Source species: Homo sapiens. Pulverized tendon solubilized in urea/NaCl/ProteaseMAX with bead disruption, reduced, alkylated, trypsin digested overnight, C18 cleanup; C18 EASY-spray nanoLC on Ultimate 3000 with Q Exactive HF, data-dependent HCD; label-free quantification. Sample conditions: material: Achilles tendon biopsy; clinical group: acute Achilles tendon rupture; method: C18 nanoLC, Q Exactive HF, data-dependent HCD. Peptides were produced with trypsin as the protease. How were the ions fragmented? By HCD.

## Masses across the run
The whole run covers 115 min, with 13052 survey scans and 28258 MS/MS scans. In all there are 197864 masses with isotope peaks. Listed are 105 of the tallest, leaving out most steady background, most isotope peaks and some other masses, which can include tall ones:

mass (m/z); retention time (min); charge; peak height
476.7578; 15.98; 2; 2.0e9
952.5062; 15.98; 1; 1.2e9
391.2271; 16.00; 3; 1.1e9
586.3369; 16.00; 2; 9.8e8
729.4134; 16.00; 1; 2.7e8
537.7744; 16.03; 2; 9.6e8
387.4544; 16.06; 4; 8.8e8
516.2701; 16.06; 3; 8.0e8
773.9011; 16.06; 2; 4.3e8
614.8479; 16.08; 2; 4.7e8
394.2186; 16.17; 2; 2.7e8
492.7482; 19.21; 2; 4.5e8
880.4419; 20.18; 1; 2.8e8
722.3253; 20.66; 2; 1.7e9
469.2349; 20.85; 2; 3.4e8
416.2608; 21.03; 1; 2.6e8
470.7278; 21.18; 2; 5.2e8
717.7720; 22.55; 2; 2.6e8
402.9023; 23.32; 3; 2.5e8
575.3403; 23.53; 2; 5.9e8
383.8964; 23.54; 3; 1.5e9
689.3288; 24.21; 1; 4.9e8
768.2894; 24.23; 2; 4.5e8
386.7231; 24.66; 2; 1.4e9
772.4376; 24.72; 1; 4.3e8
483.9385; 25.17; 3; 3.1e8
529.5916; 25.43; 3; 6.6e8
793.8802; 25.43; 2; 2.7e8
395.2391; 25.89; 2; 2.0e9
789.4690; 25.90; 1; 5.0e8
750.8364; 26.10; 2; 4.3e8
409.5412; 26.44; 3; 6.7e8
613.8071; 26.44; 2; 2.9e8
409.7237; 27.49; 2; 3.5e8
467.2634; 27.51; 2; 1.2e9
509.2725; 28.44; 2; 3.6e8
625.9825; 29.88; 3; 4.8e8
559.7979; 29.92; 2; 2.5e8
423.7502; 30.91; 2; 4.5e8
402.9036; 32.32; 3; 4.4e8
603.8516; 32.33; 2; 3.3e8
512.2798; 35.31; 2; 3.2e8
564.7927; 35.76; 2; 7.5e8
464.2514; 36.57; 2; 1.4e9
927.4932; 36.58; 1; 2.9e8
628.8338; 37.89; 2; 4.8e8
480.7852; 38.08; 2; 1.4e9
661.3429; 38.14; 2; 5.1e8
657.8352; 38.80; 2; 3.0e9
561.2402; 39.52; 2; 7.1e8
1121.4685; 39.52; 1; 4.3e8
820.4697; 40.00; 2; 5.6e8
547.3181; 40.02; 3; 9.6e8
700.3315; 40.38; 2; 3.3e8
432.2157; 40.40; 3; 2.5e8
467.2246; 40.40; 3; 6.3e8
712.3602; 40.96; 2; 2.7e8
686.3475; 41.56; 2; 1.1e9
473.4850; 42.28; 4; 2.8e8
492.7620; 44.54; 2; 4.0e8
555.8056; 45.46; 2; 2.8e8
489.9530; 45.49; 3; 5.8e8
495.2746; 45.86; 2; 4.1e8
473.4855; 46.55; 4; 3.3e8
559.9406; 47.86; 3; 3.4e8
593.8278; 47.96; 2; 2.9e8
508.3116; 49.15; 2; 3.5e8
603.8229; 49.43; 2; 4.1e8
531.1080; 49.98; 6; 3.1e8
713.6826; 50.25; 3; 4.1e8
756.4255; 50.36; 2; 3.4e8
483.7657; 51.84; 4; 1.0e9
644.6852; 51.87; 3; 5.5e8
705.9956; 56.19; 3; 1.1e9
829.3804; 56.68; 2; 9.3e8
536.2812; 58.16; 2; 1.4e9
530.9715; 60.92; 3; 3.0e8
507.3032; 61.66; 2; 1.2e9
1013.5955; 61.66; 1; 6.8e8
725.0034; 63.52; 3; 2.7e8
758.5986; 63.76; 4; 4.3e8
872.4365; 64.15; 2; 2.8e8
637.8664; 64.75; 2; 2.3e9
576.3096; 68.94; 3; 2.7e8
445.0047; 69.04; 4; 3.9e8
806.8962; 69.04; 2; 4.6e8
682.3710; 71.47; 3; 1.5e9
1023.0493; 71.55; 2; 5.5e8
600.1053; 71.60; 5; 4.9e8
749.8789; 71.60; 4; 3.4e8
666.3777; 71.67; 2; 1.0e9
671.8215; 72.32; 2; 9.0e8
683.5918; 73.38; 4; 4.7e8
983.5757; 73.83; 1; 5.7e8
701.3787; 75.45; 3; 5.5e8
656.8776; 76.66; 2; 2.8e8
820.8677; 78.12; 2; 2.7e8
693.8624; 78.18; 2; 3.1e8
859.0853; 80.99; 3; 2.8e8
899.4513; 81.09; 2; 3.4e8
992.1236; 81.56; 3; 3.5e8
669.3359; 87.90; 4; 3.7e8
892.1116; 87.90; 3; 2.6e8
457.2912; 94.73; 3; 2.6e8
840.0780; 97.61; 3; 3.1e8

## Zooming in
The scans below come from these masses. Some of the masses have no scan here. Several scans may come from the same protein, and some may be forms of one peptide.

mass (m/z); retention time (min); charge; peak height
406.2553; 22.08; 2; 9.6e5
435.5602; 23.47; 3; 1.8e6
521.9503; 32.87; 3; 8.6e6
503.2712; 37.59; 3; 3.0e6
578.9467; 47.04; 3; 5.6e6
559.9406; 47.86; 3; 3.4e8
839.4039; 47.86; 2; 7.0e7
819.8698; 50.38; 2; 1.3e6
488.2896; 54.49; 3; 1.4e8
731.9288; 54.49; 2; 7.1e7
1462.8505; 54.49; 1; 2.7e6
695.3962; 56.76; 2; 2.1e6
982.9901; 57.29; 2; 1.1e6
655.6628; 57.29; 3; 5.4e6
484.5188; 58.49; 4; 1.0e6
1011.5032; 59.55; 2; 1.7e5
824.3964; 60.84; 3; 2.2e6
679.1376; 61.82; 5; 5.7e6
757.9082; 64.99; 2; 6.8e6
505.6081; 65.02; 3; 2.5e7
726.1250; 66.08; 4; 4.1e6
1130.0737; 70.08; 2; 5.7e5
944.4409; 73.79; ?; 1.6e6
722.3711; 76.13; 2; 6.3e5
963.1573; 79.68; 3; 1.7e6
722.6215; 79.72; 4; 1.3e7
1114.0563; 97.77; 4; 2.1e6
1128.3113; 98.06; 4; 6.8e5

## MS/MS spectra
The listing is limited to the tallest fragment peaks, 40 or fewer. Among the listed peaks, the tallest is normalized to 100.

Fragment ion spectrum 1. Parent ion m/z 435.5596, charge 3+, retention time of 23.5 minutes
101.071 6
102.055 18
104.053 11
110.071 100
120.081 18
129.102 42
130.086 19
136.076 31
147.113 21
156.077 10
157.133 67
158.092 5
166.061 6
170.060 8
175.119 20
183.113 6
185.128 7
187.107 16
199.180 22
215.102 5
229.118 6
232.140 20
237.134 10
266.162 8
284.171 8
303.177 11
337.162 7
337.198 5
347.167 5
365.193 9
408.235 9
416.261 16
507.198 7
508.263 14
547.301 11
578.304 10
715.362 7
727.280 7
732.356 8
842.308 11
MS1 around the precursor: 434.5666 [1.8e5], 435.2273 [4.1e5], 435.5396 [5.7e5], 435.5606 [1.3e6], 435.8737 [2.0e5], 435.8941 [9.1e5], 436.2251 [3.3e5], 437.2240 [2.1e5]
Matches:
- [Carbamidomethyl]-ALDVMVSTFHK | 0.10
- ALDVM[Carbamidomethyl]VSTFHK | 0.10
- ALD[Carbamidomethyl]VMVSTFHK | 0.05
- something else | 0.75
The peaks do not settle the modification site.
Peak labels, assuming the first: 147.113 -> y1+ +K | 284.171 -> y2+ +H | 129.102 -> y1-H2O+ | 130.086 -> y1-NH3+ | 266.162 -> y2-H2O+ | 101.071 -> a1+ | 104.053 -> immonium M | 110.071 -> immonium H | 120.081 -> immonium F

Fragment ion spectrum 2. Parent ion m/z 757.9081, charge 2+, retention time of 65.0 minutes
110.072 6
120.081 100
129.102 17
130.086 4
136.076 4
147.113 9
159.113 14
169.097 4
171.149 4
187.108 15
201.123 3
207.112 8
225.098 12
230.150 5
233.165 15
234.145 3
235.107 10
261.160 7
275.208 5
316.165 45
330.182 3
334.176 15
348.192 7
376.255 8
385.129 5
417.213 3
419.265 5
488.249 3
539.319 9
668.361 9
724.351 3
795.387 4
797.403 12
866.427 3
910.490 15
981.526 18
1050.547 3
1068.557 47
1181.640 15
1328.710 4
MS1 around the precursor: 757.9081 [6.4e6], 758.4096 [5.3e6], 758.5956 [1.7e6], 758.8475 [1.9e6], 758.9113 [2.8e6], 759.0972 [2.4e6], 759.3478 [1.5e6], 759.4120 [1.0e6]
Matches:
- VSFLSALEEYTKK | 0.99
Peak labels: 147.113 -> y1+ +K | 275.208 -> y2+ +K | 376.255 -> y3+ +T | 539.319 -> y4+ +Y | 668.361 -> y5+ +E | 797.403 -> y6+ +E | 910.490 -> y7+ +L | 981.526 -> y8+ +A | 1068.557 -> y9+ +S | 1181.640 -> y10+ +L | 1328.710 -> y11+ +F | 187.108 -> b2+ +VS | 334.176 -> b3+ +F | 129.102 -> y1-H2O+ | 130.086 -> y1-NH3+ | 1050.547 -> y9-H2O+ | 169.097 -> b2-H2O+ | 316.165 -> b3-H2O+ | 159.113 -> a2+ | 201.123 -> internal LS | 207.112 -> internal SF-CO | 230.150 -> internal TK | 233.165 -> internal FL-CO | 235.107 -> internal SF | 261.160 -> internal FL | 330.182 -> internal SFL-H2O | 348.192 -> internal SFL | 120.081 -> immonium F | 136.076 -> immonium Y

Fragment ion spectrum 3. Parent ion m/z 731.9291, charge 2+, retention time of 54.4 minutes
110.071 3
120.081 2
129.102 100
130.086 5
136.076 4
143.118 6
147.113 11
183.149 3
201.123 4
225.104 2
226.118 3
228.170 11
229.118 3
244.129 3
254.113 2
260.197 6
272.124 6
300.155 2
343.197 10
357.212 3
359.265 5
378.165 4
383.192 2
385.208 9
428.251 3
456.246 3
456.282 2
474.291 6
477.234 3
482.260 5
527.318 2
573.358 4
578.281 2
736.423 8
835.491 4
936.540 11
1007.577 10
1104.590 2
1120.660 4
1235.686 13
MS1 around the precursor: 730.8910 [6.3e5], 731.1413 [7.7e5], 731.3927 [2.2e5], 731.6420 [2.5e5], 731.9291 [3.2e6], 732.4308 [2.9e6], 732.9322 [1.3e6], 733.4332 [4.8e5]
Matches:
- VKDLATVYVDVLK | 0.99
Peak labels: 147.113 -> y1+ +K | 260.197 -> y2+ +L | 359.265 -> y3+ +V | 474.291 -> y4+ +D | 573.358 -> y5+ +V | 736.423 -> y6+ +Y | 835.491 -> y7+ +V | 936.540 -> y8+ +T | 1007.577 -> y9+ +A | 1120.660 -> y10+ +L | 1235.686 -> y11+ +D | 228.170 -> b2+ +VK | 343.197 -> b3+ +D | 456.282 -> b4+ +L | 527.318 -> b5+ +A | 1104.590 -> b10+ | 129.102 -> y1-H2O+ | 130.086 -> y1-NH3+ | 201.123 -> internal TV | 229.118 -> internal DL | 244.129 -> internal KD | 300.155 -> internal DLA | 357.212 -> internal KDL | 378.165 -> internal YVD | 428.251 -> internal KDLA | 477.234 -> internal VYVD | 136.076 -> immonium Y

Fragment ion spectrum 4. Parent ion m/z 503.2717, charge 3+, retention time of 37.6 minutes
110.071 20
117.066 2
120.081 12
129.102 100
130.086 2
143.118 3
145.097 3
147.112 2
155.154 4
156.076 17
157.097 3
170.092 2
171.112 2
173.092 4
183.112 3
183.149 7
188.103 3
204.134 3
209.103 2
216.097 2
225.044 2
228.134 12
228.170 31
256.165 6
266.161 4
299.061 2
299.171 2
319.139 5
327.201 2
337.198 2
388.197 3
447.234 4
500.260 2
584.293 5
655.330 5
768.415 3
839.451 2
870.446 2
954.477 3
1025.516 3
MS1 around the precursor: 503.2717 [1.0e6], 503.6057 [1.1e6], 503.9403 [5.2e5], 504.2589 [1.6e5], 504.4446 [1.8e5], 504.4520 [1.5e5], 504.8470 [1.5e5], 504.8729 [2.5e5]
Matches:
- INVGGLN[Deamidated]HEVLWR | 0.45
- something else | 0.55
Peak labels: 839.451 -> y6+ | 954.477 -> y7+ +N[Deamidated] | 228.134 -> b2+ +IN | 327.201 -> b3+ +V | 110.071 -> immonium H

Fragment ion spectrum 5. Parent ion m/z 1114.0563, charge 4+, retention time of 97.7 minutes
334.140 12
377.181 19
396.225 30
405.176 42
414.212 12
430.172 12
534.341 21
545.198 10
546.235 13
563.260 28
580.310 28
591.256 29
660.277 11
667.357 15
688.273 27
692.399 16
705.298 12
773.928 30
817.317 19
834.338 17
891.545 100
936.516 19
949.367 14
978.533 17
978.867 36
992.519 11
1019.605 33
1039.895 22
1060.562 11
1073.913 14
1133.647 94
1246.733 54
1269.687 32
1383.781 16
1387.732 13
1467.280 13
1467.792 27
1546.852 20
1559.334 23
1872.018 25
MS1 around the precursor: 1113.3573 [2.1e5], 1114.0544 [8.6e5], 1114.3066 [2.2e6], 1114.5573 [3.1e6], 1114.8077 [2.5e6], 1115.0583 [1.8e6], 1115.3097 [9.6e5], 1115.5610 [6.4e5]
Matches:
- AGFEWNEDGAGTTPSPGLQPAHLTFPLDYHLNQPFIFVLR | 0.90
Peak labels: 534.341 -> y4+ | 891.545 -> y7+ +PFI | 1019.605 -> y8+ +Q | 1133.647 -> y9+ +N | 1246.733 -> y10+ +L | 1383.781 -> y11+ +H | 692.399 -> y11++ | 1546.852 -> y12+ +Y | 773.928 -> y12++ | 1872.018 -> y15+ +PLD | 936.516 -> y15++ | 1060.562 -> y17++ +TF | 1269.687 -> y21++ | 978.533 -> y25+++ | 1559.334 -> y27++ +PS | 1039.895 -> y27+++ | 405.176 -> b4+ | 591.256 -> b5+ +W | 705.298 -> b6+ +N | 834.338 -> b7+ +E | 949.367 -> b8+ +D | 688.273 -> b6-NH3+ | 817.317 -> b7-NH3+ | 377.181 -> a4+ | 563.260 -> a5+ | 334.140 -> internal GFE | 396.225 -> internal PGLQ | 414.212 -> internal YHL | 430.172 -> internal EWN | 545.198 -> internal WNED | 580.310 -> internal PSPGLQ | 667.357 -> internal PAHLTF | 978.867 -> y25+++ 13C

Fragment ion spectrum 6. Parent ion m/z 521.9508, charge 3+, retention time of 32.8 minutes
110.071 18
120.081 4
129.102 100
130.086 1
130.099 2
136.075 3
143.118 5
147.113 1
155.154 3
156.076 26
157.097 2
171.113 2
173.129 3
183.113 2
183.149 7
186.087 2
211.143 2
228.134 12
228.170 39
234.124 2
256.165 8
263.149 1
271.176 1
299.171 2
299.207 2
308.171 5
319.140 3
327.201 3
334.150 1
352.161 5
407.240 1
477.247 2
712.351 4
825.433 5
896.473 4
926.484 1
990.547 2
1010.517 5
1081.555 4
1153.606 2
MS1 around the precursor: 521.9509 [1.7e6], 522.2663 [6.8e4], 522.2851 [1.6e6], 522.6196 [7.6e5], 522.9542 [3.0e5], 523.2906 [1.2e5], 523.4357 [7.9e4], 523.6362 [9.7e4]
Matches:
- INVGGLNH[Carbamidomethyl]EVLWR | 0.30
- KLENMYHLFQLK | 0.10
- INVGGLNHE[Carbamidomethyl]VLWR | 0.05
- something else | 0.55
Peak labels, assuming the first: 896.473 -> y6+ | 1010.517 -> y7+ +N | 228.134 -> b2+ +IN | 327.201 -> b3+ +V | 299.207 -> a3+ | 110.071 -> immonium H

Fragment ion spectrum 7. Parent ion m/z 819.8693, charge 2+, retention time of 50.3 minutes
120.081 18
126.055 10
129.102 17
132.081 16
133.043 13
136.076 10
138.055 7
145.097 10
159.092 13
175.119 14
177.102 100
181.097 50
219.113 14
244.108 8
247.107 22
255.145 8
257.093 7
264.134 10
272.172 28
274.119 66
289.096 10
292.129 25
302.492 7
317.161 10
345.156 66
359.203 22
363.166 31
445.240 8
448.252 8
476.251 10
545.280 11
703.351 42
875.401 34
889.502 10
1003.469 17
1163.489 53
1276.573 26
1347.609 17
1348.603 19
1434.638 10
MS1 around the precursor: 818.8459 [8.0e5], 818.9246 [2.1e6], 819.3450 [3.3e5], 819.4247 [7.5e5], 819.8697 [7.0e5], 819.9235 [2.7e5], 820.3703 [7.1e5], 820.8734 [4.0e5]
Matches:
- [Carbamidomethyl]-FSAIC[Carbamidomethyl]QGDGTWSPR | 0.85
- something else | 0.15
Peak labels: 175.119 -> y1+ +R | 272.172 -> y2+ +P | 359.203 -> y3+ +S | 545.280 -> y4+ +W | 703.351 -> y6+ +GT | 875.401 -> y8+ +GD | 1163.489 -> y10+ +C[Carbamidomethyl]Q | 1276.573 -> y11+ +I | 1347.609 -> y12+ +A | 1434.638 -> y13+ +S | 292.129 -> b2+ +[Carbamidomethyl]-FS | 363.166 -> b3+ +A | 476.251 -> b4+ +I | 255.145 -> y2-NH3+ | 274.119 -> b2-H2O+ | 345.156 -> b3-H2O+ | 177.102 -> a1+ | 264.134 -> a2+ | 448.252 -> a4+ | 289.096 -> internal C[Carbamidomethyl]Q | 120.081 -> immonium F | 133.043 -> immonium C(cam) | 159.092 -> immonium W | 1348.603 -> y12+ 13C

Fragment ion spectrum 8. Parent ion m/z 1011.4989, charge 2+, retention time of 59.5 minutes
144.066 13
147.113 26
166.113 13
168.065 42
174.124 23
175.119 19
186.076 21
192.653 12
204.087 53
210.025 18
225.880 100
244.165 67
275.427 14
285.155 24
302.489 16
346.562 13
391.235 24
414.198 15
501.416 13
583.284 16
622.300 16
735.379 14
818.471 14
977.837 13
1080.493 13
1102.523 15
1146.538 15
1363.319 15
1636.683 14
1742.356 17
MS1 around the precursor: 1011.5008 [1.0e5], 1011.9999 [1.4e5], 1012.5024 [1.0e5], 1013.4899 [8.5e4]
Matches:
- [Carbamidomethyl]-VQEAHLTEDQIFYFPK | 0.70
- something else | 0.30
Peak labels: 147.113 -> y1+ +K | 244.165 -> y2+ +P | 391.235 -> y3+ +F | 285.155 -> b2+ +[Carbamidomethyl]-VQ | 414.198 -> b3+ +E | 622.300 -> b5+ +AH | 735.379 -> b6+ +L | 1080.493 -> b9+ +TED

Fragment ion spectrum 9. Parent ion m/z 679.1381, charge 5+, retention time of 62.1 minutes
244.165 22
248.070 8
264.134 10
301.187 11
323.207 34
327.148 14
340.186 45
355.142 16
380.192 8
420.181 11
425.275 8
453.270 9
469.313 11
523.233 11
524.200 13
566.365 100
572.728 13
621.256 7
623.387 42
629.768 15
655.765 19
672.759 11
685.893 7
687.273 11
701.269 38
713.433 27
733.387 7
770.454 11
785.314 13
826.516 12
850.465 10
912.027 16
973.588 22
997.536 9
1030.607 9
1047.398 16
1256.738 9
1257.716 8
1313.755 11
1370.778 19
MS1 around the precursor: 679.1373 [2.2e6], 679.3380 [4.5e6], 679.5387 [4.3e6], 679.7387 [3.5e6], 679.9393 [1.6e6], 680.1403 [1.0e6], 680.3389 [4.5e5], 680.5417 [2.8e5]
Matches:
- SC[Carbamidomethyl]DKTH[Carbamidomethyl]TC[Carbamidomethyl]PPC[Carbamidomethyl]PAPELLGGPSVFLFPPKPK | 0.40
- SC[Carbamidomethyl]DK[Carbamidomethyl]THTC[Carbamidomethyl]PPC[Carbamidomethyl]PAPELLGGPSVFLFPPKPK | 0.20
- SC[Carbamidomethyl]D[Carbamidomethyl]KTHTC[Carbamidomethyl]PPC[Carbamidomethyl]PAPELLGGPSVFLFPPKPK | 0.10
- something else | 0.30
The peaks do not settle the modification site.
Peak labels, assuming the first: 244.165 -> y2+ +PK | 469.313 -> y4+ +PK | 566.365 -> y5+ +P | 713.433 -> y6+ +F | 826.516 -> y7+ +L | 973.588 -> y8+ +F | 1256.738 -> y11+ +PSV | 1313.755 -> y12+ +G | 1370.778 -> y13+ +G | 685.893 -> y13++ | 912.027 -> y17++ | 248.070 -> b2+ +SC[Carbamidomethyl] | 1047.398 -> b8+ | 524.200 -> b8++ | 572.728 -> b9++ +P | 621.256 -> b10++ +P | 701.269 -> b11++ +C[Carbamidomethyl] | 785.314 -> b13++ +PA | 323.207 -> internal PPK | 340.186 -> internal PEL | 355.142 -> internal C[Carbamidomethyl]PP | 453.270 -> internal PELL | 523.233 -> internal PPC[Carbamidomethyl]PA

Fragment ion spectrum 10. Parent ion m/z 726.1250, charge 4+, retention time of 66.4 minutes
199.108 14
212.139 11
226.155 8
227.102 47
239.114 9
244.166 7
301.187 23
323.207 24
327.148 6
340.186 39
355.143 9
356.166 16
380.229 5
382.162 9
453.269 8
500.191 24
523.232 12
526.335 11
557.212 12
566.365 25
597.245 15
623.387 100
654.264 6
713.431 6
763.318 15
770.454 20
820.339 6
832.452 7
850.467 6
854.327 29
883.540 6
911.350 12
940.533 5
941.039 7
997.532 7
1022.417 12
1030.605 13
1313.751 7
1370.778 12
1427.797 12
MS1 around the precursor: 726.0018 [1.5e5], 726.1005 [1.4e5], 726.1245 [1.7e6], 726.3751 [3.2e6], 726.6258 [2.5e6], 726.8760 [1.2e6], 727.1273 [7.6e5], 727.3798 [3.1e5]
Matches:
- THTC[Carbamidomethyl]PPC[Carbamidomethyl]PAPELLGGPSVFLFPPK[Carbamidomethyl]PK | 0.70
- something else | 0.30
Peak labels: 244.166 -> y2+ +PK | 526.335 -> y4+ +PK[Carbamidomethyl] | 623.387 -> y5+ +P | 770.454 -> y6+ +F | 883.540 -> y7+ +L | 1030.605 -> y8+ +F | 1313.751 -> y11+ +PSV | 1370.778 -> y12+ +G | 1427.797 -> y13+ +G | 940.533 -> y17++ | 239.114 -> b2+ +TH | 500.191 -> b4+ +TC[Carbamidomethyl] | 597.245 -> b5+ +P | 854.327 -> b7+ +PC[Carbamidomethyl] | 1022.417 -> b9+ +PA | 226.155 -> y2-H2O+ | 199.108 -> internal PE-CO | 227.102 -> internal PE | 340.186 -> internal PEL | 355.143 -> internal C[Carbamidomethyl]PP | 380.229 -> internal PPK[Carbamidomethyl] | 453.269 -> internal PELL | 523.232 -> internal PPC[Carbamidomethyl]PA | 941.039 -> y17++ 13C

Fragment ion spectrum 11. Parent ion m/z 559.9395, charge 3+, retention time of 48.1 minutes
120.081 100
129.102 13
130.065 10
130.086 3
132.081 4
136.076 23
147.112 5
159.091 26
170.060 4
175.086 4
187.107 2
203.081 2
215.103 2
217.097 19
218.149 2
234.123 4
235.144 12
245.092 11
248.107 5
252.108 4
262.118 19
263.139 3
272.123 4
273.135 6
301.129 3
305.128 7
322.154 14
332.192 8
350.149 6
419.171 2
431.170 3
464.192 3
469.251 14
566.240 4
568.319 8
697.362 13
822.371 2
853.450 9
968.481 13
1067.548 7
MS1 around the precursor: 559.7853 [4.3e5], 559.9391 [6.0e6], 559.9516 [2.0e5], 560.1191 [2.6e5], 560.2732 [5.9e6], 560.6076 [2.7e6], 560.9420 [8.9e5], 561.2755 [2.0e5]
Matches:
- FNWYVDGVEVHNAK | 0.99
Peak labels: 147.112 -> y1+ +K | 218.149 -> y2+ +A | 332.192 -> y3+ +N | 469.251 -> y4+ +H | 568.319 -> y5+ +V | 697.362 -> y6+ +E | 853.450 -> y8+ +GV | 968.481 -> y9+ +D | 1067.548 -> y10+ +V | 262.118 -> b2+ +FN | 129.102 -> y1-H2O+ | 130.086 -> y1-NH3+ | 245.092 -> b2-NH3+ | 431.170 -> b3-NH3+ | 234.123 -> a2+ | 187.107 -> internal VD-CO | 215.103 -> internal VD | 235.144 -> internal YV-CO | 252.108 -> internal HN | 263.139 -> internal YV | 272.123 -> internal VDG | 273.135 -> internal NW-CO | 301.129 -> internal NW | 322.154 -> internal WY-CO | 350.149 -> internal WY | 464.192 -> internal NWY | 120.081 -> immonium F | 136.076 -> immonium Y | 159.091 -> immonium W

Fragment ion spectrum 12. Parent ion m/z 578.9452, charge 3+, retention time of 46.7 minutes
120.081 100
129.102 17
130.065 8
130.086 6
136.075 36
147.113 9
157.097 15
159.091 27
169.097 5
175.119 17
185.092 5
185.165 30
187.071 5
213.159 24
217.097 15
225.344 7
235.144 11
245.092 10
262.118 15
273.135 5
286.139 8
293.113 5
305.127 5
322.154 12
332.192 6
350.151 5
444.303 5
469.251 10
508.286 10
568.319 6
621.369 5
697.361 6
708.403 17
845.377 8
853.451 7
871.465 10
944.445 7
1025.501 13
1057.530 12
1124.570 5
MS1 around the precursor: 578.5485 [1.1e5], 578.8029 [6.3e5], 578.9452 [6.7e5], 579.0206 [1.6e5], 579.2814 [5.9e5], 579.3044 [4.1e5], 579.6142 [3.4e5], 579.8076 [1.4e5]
Compared with scan 11, this peptide measures about 57.02 Da heavier. Recurring here: scan 11's b2+, y1+, y3+, y4+, y5+, y6+ and y8+. Moved by the same mass: that scan's y9+ to 1025.501, y10+ to 1124.570.
Matches:
- FNWYVD[Carbamidomethyl]GVEVHNAK | 0.70
- something else | 0.30
Peak labels: 147.113 -> y1+ +K | 332.192 -> y3+ +NA | 469.251 -> y4+ +H | 568.319 -> y5+ +V | 697.361 -> y6+ +E | 853.451 -> y8+ +GV | 1025.501 -> y9+ +D[Carbamidomethyl] | 1124.570 -> y10+ +V | 262.118 -> b2+ +FN | 129.102 -> y1-H2O+ | 130.086 -> y1-NH3+ | 245.092 -> b2-NH3+ | 157.097 -> internal GV | 286.139 -> internal GVE | 322.154 -> internal WY-CO | 350.151 -> internal WY | 120.081 -> immonium F | 136.075 -> immonium Y | 159.091 -> immonium W

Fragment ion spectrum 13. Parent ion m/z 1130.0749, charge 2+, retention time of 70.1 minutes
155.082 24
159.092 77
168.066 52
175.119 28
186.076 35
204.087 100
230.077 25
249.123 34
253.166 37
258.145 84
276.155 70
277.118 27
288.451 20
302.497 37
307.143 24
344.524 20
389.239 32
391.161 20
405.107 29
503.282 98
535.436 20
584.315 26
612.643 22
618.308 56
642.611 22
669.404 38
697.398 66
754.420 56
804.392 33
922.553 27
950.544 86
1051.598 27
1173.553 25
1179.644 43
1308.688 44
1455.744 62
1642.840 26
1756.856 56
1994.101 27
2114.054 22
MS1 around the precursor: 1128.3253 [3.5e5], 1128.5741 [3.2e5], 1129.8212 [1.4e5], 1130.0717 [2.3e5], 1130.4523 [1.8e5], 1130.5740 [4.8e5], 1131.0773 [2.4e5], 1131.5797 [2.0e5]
Matches:
- LRE[Carbamidomethyl]QLGPVTQEFWDNLEK | 0.45
- [Carbamidomethyl]-LREQLGPVTQEFWDNLEK | 0.10
- something else | 0.45
The peaks do not settle the modification site.
Peak labels, assuming the first: 276.155 -> y2+ +EK | 389.239 -> y3+ +L | 503.282 -> y4+ +N | 618.308 -> y5+ +D | 804.392 -> y6+ +W | 584.315 -> b4+ | 697.398 -> b5+ +L | 754.420 -> b6+ +G | 950.544 -> b8+ +PV | 1179.644 -> b10+ +TQ | 1308.688 -> b11+ +E | 1455.744 -> b12+ +F | 1756.856 -> b14+ +WD | 258.145 -> y2-H2O+ | 253.166 -> b2-NH3+ | 669.404 -> a5+ | 155.082 -> internal GP | 230.077 -> internal DN | 249.123 -> internal EF-CO | 277.118 -> internal EF | 159.092 -> immonium W

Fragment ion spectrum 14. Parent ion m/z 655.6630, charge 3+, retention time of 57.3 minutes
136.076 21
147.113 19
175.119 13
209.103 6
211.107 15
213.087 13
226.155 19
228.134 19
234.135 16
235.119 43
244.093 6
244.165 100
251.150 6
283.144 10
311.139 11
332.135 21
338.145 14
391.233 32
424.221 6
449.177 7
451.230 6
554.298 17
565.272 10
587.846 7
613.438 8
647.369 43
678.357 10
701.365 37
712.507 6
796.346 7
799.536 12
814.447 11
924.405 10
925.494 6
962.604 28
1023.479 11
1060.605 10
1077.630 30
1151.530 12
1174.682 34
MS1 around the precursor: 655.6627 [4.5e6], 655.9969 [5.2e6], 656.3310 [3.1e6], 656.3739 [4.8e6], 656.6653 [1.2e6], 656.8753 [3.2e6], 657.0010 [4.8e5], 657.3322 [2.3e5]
Matches:
- VQEAHLTEDQIFYFPK | 0.99
Peak labels: 147.113 -> y1+ +K | 244.165 -> y2+ +P | 391.233 -> y3+ +F | 554.298 -> y4+ +Y | 701.365 -> y5+ +F | 814.447 -> y6+ +I | 228.134 -> b2+ +VQ | 565.272 -> b5+ +EAH | 283.144 -> b5++ | 678.357 -> b6+ +L | 1023.479 -> b9+ +TED | 1151.530 -> b10+ +Q | 226.155 -> y2-H2O+ | 211.107 -> b2-NH3+ | 209.103 -> internal AH | 244.093 -> internal DQ | 251.150 -> internal HL | 311.139 -> internal FY | 338.145 -> internal EAH | 424.221 -> internal IFY | 451.230 -> internal EAHL | 136.076 -> immonium Y

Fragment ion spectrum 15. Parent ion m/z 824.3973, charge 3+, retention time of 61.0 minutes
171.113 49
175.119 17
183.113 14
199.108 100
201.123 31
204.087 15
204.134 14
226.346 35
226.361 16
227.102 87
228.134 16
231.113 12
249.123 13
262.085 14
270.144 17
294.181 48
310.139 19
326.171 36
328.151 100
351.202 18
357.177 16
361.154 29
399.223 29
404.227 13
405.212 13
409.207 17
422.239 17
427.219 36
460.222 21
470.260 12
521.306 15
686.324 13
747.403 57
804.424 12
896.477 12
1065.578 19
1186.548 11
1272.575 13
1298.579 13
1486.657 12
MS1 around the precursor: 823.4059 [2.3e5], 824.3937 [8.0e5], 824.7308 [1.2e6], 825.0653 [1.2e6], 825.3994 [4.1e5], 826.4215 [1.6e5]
Matches:
- TPEVTC[Carbamidomethyl]VVVDVSH[Carbamidomethyl]EDPEVQFK | 0.50
- TPEVTC[Carbamidomethyl]VVVDVSHE[Carbamidomethyl]DPEVQFK | 0.10
- TPEVTC[Carbamidomethyl]VVVDVSHED[Carbamidomethyl]PEVQFK | 0.10
- something else | 0.30
The peaks do not settle the modification site.
Peak labels, assuming the first: 294.181 -> y2+ +FK | 422.239 -> y3+ +Q | 521.306 -> y4+ +V | 747.403 -> y6+ +PE | 1272.575 -> y10+ | 686.324 -> y11++ +V | 199.108 -> b2+ +TP | 328.151 -> b3+ +E | 427.219 -> b4+ +V | 404.227 -> y3-H2O+ | 405.212 -> y3-NH3+ | 310.139 -> b3-H2O+ | 409.207 -> b4-H2O+ | 171.113 -> a2+ | 399.223 -> a4+ | 183.113 -> internal VT-H2O | 201.123 -> internal VT | 227.102 -> internal PE | 228.134 -> internal VQ | 262.085 -> internal TC[Carbamidomethyl] | 326.171 -> internal PEV | 357.177 -> internal EVQ | 361.154 -> internal VTC[Carbamidomethyl] | 460.222 -> internal VTC[Carbamidomethyl]V

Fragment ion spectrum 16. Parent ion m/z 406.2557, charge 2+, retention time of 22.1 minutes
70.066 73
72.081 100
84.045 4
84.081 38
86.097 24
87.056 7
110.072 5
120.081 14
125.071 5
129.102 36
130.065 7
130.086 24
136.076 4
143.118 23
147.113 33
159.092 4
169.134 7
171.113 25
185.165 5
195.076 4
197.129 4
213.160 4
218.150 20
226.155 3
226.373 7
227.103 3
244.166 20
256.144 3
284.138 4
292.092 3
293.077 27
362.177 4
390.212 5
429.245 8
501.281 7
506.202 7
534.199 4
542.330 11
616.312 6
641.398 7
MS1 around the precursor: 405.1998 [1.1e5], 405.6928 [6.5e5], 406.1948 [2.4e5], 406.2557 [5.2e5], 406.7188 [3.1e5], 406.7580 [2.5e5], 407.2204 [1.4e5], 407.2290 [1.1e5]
Matches:
- GIVPNLAK | 0.95
Peak labels: 147.113 -> y1+ +K | 218.150 -> y2+ +A | 542.330 -> y5+ +PNL | 641.398 -> y6+ +V | 171.113 -> b2+ +GI | 129.102 -> y1-H2O+ | 130.086 -> y1-NH3+ | 143.118 -> a2+ | 169.134 -> internal VP-CO | 185.165 -> internal IV-CO | 197.129 -> internal VP | 213.160 -> internal IV | 70.066 -> immonium P | 72.081 -> immonium V | 84.081 -> immonium K-NH3 | 86.097 -> immonium L/I | 87.056 -> immonium N

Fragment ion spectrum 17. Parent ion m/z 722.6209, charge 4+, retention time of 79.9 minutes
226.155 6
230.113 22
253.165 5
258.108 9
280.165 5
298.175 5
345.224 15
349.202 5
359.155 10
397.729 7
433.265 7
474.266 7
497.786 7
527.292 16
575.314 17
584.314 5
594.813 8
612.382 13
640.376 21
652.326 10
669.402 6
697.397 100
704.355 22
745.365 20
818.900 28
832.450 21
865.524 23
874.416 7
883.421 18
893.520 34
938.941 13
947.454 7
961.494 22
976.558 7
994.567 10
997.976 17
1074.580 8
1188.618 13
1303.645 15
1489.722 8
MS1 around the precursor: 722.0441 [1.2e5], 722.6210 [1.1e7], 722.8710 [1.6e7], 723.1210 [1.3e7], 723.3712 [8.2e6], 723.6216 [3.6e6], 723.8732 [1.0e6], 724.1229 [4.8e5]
Matches:
- LREQLGPVTQEFWDNLEKETEGLR | 0.99
Peak labels: 345.224 -> y3+ +GLR | 474.266 -> y4+ +E | 575.314 -> y5+ +T | 704.355 -> y6+ +E | 832.450 -> y7+ +K | 961.494 -> y8+ +E | 1074.580 -> y9+ +L | 1188.618 -> y10+ +N | 594.813 -> y10++ | 1303.645 -> y11+ +D | 652.326 -> y11++ | 1489.722 -> y12+ +W | 745.365 -> y12++ | 818.900 -> y13++ +F | 883.421 -> y14++ +E | 947.454 -> y15++ +Q | 997.976 -> y16++ +T | 527.292 -> b4+ | 640.376 -> b5+ +L | 697.397 -> b6+ +G | 349.202 -> b6++ | 397.729 -> b7++ +P | 893.520 -> b8+ +V | 994.567 -> b9+ +T | 497.786 -> b9++ | 874.416 -> y14-H2O++ | 938.941 -> y15-NH3++ | 253.165 -> b2-NH3+ | 976.558 -> b9-H2O+ | 612.382 -> a5+ | 669.402 -> a6+ | 865.524 -> a8+ | 230.113 -> internal TQ | 258.108 -> internal EQ | 280.165 -> internal PVT-H2O | 298.175 -> internal PVT | 359.155 -> internal TQE

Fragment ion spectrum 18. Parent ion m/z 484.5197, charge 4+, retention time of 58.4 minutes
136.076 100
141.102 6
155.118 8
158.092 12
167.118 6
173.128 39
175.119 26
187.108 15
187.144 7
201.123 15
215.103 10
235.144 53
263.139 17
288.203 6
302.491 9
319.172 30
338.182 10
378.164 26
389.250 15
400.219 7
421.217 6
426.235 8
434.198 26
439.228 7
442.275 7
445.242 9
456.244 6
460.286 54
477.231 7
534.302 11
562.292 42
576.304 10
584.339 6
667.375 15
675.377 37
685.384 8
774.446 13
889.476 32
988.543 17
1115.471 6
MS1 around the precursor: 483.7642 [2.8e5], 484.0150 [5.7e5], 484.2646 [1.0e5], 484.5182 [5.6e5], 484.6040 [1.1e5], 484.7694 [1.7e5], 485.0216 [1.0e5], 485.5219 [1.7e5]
Matches:
- [Carbamidomethyl]-VKDLATVYVDVLKDSGR | 0.65
- VK[Carbamidomethyl]DLATVYVDVLKDSGR | 0.05
- something else | 0.30
The peaks do not settle the modification site.
Peak labels, assuming the first: 175.119 -> y1+ +R | 319.172 -> y3+ +SG | 434.198 -> y4+ +D | 562.292 -> y5+ +K | 675.377 -> y6+ +L | 774.446 -> y7+ +V | 889.476 -> y8+ +D | 445.242 -> y8++ | 988.543 -> y9+ +V | 576.304 -> y10++ +Y | 400.219 -> b3+ +[Carbamidomethyl]-VKD | 584.339 -> b5+ +LA | 685.384 -> b6+ +T | 158.092 -> y1-NH3+ | 667.375 -> b6-H2O+ | 173.128 -> internal TV-CO | 187.108 -> internal VD-CO | 201.123 -> internal TV | 215.103 -> internal VD | 235.144 -> internal VY-CO | 263.139 -> internal VY | 378.164 -> internal YVD | 477.231 -> internal VYVD | 136.076 -> immonium Y

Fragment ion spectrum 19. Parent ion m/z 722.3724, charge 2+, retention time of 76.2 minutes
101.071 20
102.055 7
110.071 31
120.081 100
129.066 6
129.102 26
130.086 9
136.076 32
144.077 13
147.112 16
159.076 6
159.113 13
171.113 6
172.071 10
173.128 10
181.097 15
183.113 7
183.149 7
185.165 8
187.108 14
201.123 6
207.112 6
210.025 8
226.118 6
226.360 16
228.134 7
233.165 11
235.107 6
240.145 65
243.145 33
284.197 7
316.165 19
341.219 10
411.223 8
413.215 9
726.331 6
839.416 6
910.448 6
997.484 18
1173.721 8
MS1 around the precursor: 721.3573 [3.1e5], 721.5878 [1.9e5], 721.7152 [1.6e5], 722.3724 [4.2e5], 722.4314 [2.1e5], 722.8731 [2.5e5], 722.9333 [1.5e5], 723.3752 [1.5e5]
Matches:
- VSFLSALEE[Carbamidomethyl]YTK | 0.40
- VSFLSALE[Carbamidomethyl]EYTK | 0.35
- something else | 0.25
The peaks do not settle the modification site.
Peak labels, assuming the first: 147.112 -> y1+ +K | 411.223 -> y3+ +YT | 726.331 -> y5+ +EE[Carbamidomethyl] | 839.416 -> y6+ +L | 910.448 -> y7+ +A | 997.484 -> y8+ +S | 187.108 -> b2+ +VS | 129.102 -> y1-H2O+ | 130.086 -> y1-NH3+ | 316.165 -> b3-H2O+ | 159.113 -> a2+ | 159.076 -> internal SA | 173.128 -> internal LS-CO | 183.113 -> internal LS-H2O | 201.123 -> internal LS | 207.112 -> internal SF-CO | 235.107 -> internal SF | 102.055 -> immonium E | 120.081 -> immonium F | 136.076 -> immonium Y

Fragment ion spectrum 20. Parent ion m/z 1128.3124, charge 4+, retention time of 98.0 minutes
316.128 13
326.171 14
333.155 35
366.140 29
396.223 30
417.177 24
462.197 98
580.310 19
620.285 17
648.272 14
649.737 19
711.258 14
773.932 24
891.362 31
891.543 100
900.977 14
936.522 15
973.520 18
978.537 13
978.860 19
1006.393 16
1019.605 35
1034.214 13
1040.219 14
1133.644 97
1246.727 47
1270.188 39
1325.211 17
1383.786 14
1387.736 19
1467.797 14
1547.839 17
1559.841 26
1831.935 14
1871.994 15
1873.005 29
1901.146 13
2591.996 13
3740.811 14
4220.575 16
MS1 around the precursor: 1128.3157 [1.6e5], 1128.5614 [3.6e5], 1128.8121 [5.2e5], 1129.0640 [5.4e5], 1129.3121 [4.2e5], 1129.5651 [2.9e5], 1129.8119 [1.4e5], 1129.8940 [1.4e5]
Matches:
- [Carbamidomethyl]-AGFEWNEDGAGTTPSPGLQPAHLTFPLDYHLNQPFIFVLR | 0.40
- something else | 0.60
Peak labels: 891.543 -> y7+ | 1019.605 -> y8+ +Q | 1133.644 -> y9+ +N | 1246.727 -> y10+ +L | 1383.786 -> y11+ +H | 773.932 -> y12++ +Y | 1871.994 -> y15+ +PLD | 936.522 -> y15++ | 978.537 -> y25+++ | 333.155 -> b3+ +[Carbamidomethyl]-AGF | 462.197 -> b4+ +E | 648.272 -> b5+ +W | 891.362 -> b7+ +NE | 1006.393 -> b8+ +D | 1325.211 -> y22-NH3++ | 620.285 -> a5+ | 316.128 -> internal EW | 326.171 -> internal PLD | 396.223 -> internal PGLQ | 580.310 -> internal PSPGLQ | 1873.005 -> y15+ 13C

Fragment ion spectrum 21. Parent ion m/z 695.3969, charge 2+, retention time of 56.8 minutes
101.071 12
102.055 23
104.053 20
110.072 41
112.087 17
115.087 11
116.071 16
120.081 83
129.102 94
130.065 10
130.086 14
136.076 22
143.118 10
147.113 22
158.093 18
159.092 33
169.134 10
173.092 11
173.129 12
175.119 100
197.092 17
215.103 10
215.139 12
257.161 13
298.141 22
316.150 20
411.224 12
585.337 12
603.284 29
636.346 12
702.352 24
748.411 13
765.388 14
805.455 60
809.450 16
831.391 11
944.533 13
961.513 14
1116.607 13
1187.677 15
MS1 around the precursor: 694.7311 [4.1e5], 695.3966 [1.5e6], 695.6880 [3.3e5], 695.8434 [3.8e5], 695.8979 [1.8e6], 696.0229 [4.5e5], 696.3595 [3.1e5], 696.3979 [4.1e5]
Matches:
- [Acetyl]-TATLRPYLSAVR | 0.90
Peak labels: 175.119 -> y1+ +R | 805.455 -> y7+ | 215.103 -> b2+ +[Acetyl]-TA | 316.150 -> b3+ +T | 585.337 -> b5+ +LR | 1116.607 -> b10+ | 158.093 -> y1-NH3+ | 257.161 -> y2-NH3+ | 944.533 -> y8-NH3+ | 197.092 -> b2-H2O+ | 298.141 -> b3-H2O+ | 411.224 -> b4-H2O+ | 116.071 -> a1+ | 112.087 -> immonium R-NH3 | 136.076 -> immonium Y

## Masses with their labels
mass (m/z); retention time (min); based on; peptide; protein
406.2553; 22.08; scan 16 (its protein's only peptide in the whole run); GIVPNLAK; KIAA1958 (rests on one peptide)
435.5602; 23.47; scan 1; [Carbamidomethyl]-ALDVMVSTFHK (only a guess); S100A4, if the peptide is right
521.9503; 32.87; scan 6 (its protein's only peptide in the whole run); INVGGLNH[Carbamidomethyl]EVLWR (only a guess); KCNB2, if the peptide is right (rests on one peptide)
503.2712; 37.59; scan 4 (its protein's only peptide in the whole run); INVGGLN[Deamidated]HEVLWR (only a guess); KCNB2, if the peptide is right (rests on one peptide)
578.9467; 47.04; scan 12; FNWYVD[Carbamidomethyl]GVEVHNAK (uncertain); Immunoglobulin gamma-1 heavy chain (P0DOX5) (or a close relative), if the peptide is right
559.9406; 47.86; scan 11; FNWYVDGVEVHNAK; Immunoglobulin gamma-1 heavy chain (P0DOX5) (or a close relative)
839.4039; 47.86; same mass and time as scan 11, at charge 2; FNWYVDGVEVHNAK; Immunoglobulin gamma-1 heavy chain (P0DOX5) (or a close relative)
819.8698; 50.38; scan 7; [Carbamidomethyl]-FSAIC[Carbamidomethyl]QGDGTWSPR; C4BPA
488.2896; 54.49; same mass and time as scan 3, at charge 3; VKDLATVYVDVLK; APOA1
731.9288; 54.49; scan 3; VKDLATVYVDVLK; APOA1
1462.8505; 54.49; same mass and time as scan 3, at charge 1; VKDLATVYVDVLK; APOA1
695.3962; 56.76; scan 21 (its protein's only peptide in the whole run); [Acetyl]-TATLRPYLSAVR; ARPC4 (rests on one peptide)
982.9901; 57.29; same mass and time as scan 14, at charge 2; VQEAHLTEDQIFYFPK; C8G
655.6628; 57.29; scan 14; VQEAHLTEDQIFYFPK; C8G
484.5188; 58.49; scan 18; [Carbamidomethyl]-VKDLATVYVDVLKDSGR (uncertain); APOA1, if the peptide is right
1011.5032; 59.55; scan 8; [Carbamidomethyl]-VQEAHLTEDQIFYFPK (uncertain); C8G, if the peptide is right
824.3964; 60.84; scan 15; TPEVTC[Carbamidomethyl]VVVDVSH[Carbamidomethyl]EDPEVQFK (only a guess); IGHG3, if the peptide is right
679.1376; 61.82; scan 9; SC[Carbamidomethyl]DKTH[Carbamidomethyl]TC[Carbamidomethyl]PPC[Carbamidomethyl]PAPELLGGPSVFLFPPKPK (only a guess); Immunoglobulin gamma-1 heavy chain (P0DOX5) (or a close relative), if the peptide is right
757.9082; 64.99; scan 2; VSFLSALEEYTKK; APOA1
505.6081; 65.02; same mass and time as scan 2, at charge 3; VSFLSALEEYTKK; APOA1
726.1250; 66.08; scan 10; THTC[Carbamidomethyl]PPC[Carbamidomethyl]PAPELLGGPSVFLFPPK[Carbamidomethyl]PK (uncertain); Immunoglobulin gamma-1 heavy chain (P0DOX5) (or a close relative), if the peptide is right
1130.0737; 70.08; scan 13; LRE[Carbamidomethyl]QLGPVTQEFWDNLEK (only a guess); APOA1, if the peptide is right
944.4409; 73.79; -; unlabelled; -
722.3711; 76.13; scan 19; VSFLSALEE[Carbamidomethyl]YTK (only a guess); APOA1, if the peptide is right
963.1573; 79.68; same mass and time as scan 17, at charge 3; LREQLGPVTQEFWDNLEKETEGLR; APOA1
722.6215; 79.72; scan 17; LREQLGPVTQEFWDNLEKETEGLR; APOA1
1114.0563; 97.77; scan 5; AGFEWNEDGAGTTPSPGLQPAHLTFPLDYHLNQPFIFVLR; SERPINF1
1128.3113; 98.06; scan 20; [Carbamidomethyl]-AGFEWNEDGAGTTPSPGLQPAHLTFPLDYHLNQPFIFVLR (only a guess); SERPINF1, if the peptide is right

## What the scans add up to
- Scans 2, 3 and 17: 3 peptides of Apolipoprotein A-I (APOA1, P02647). These scans cover residues 35-47, 84-107 and 251-263 of its 267 residues. Scans 13, 18 and 19 may belong here too.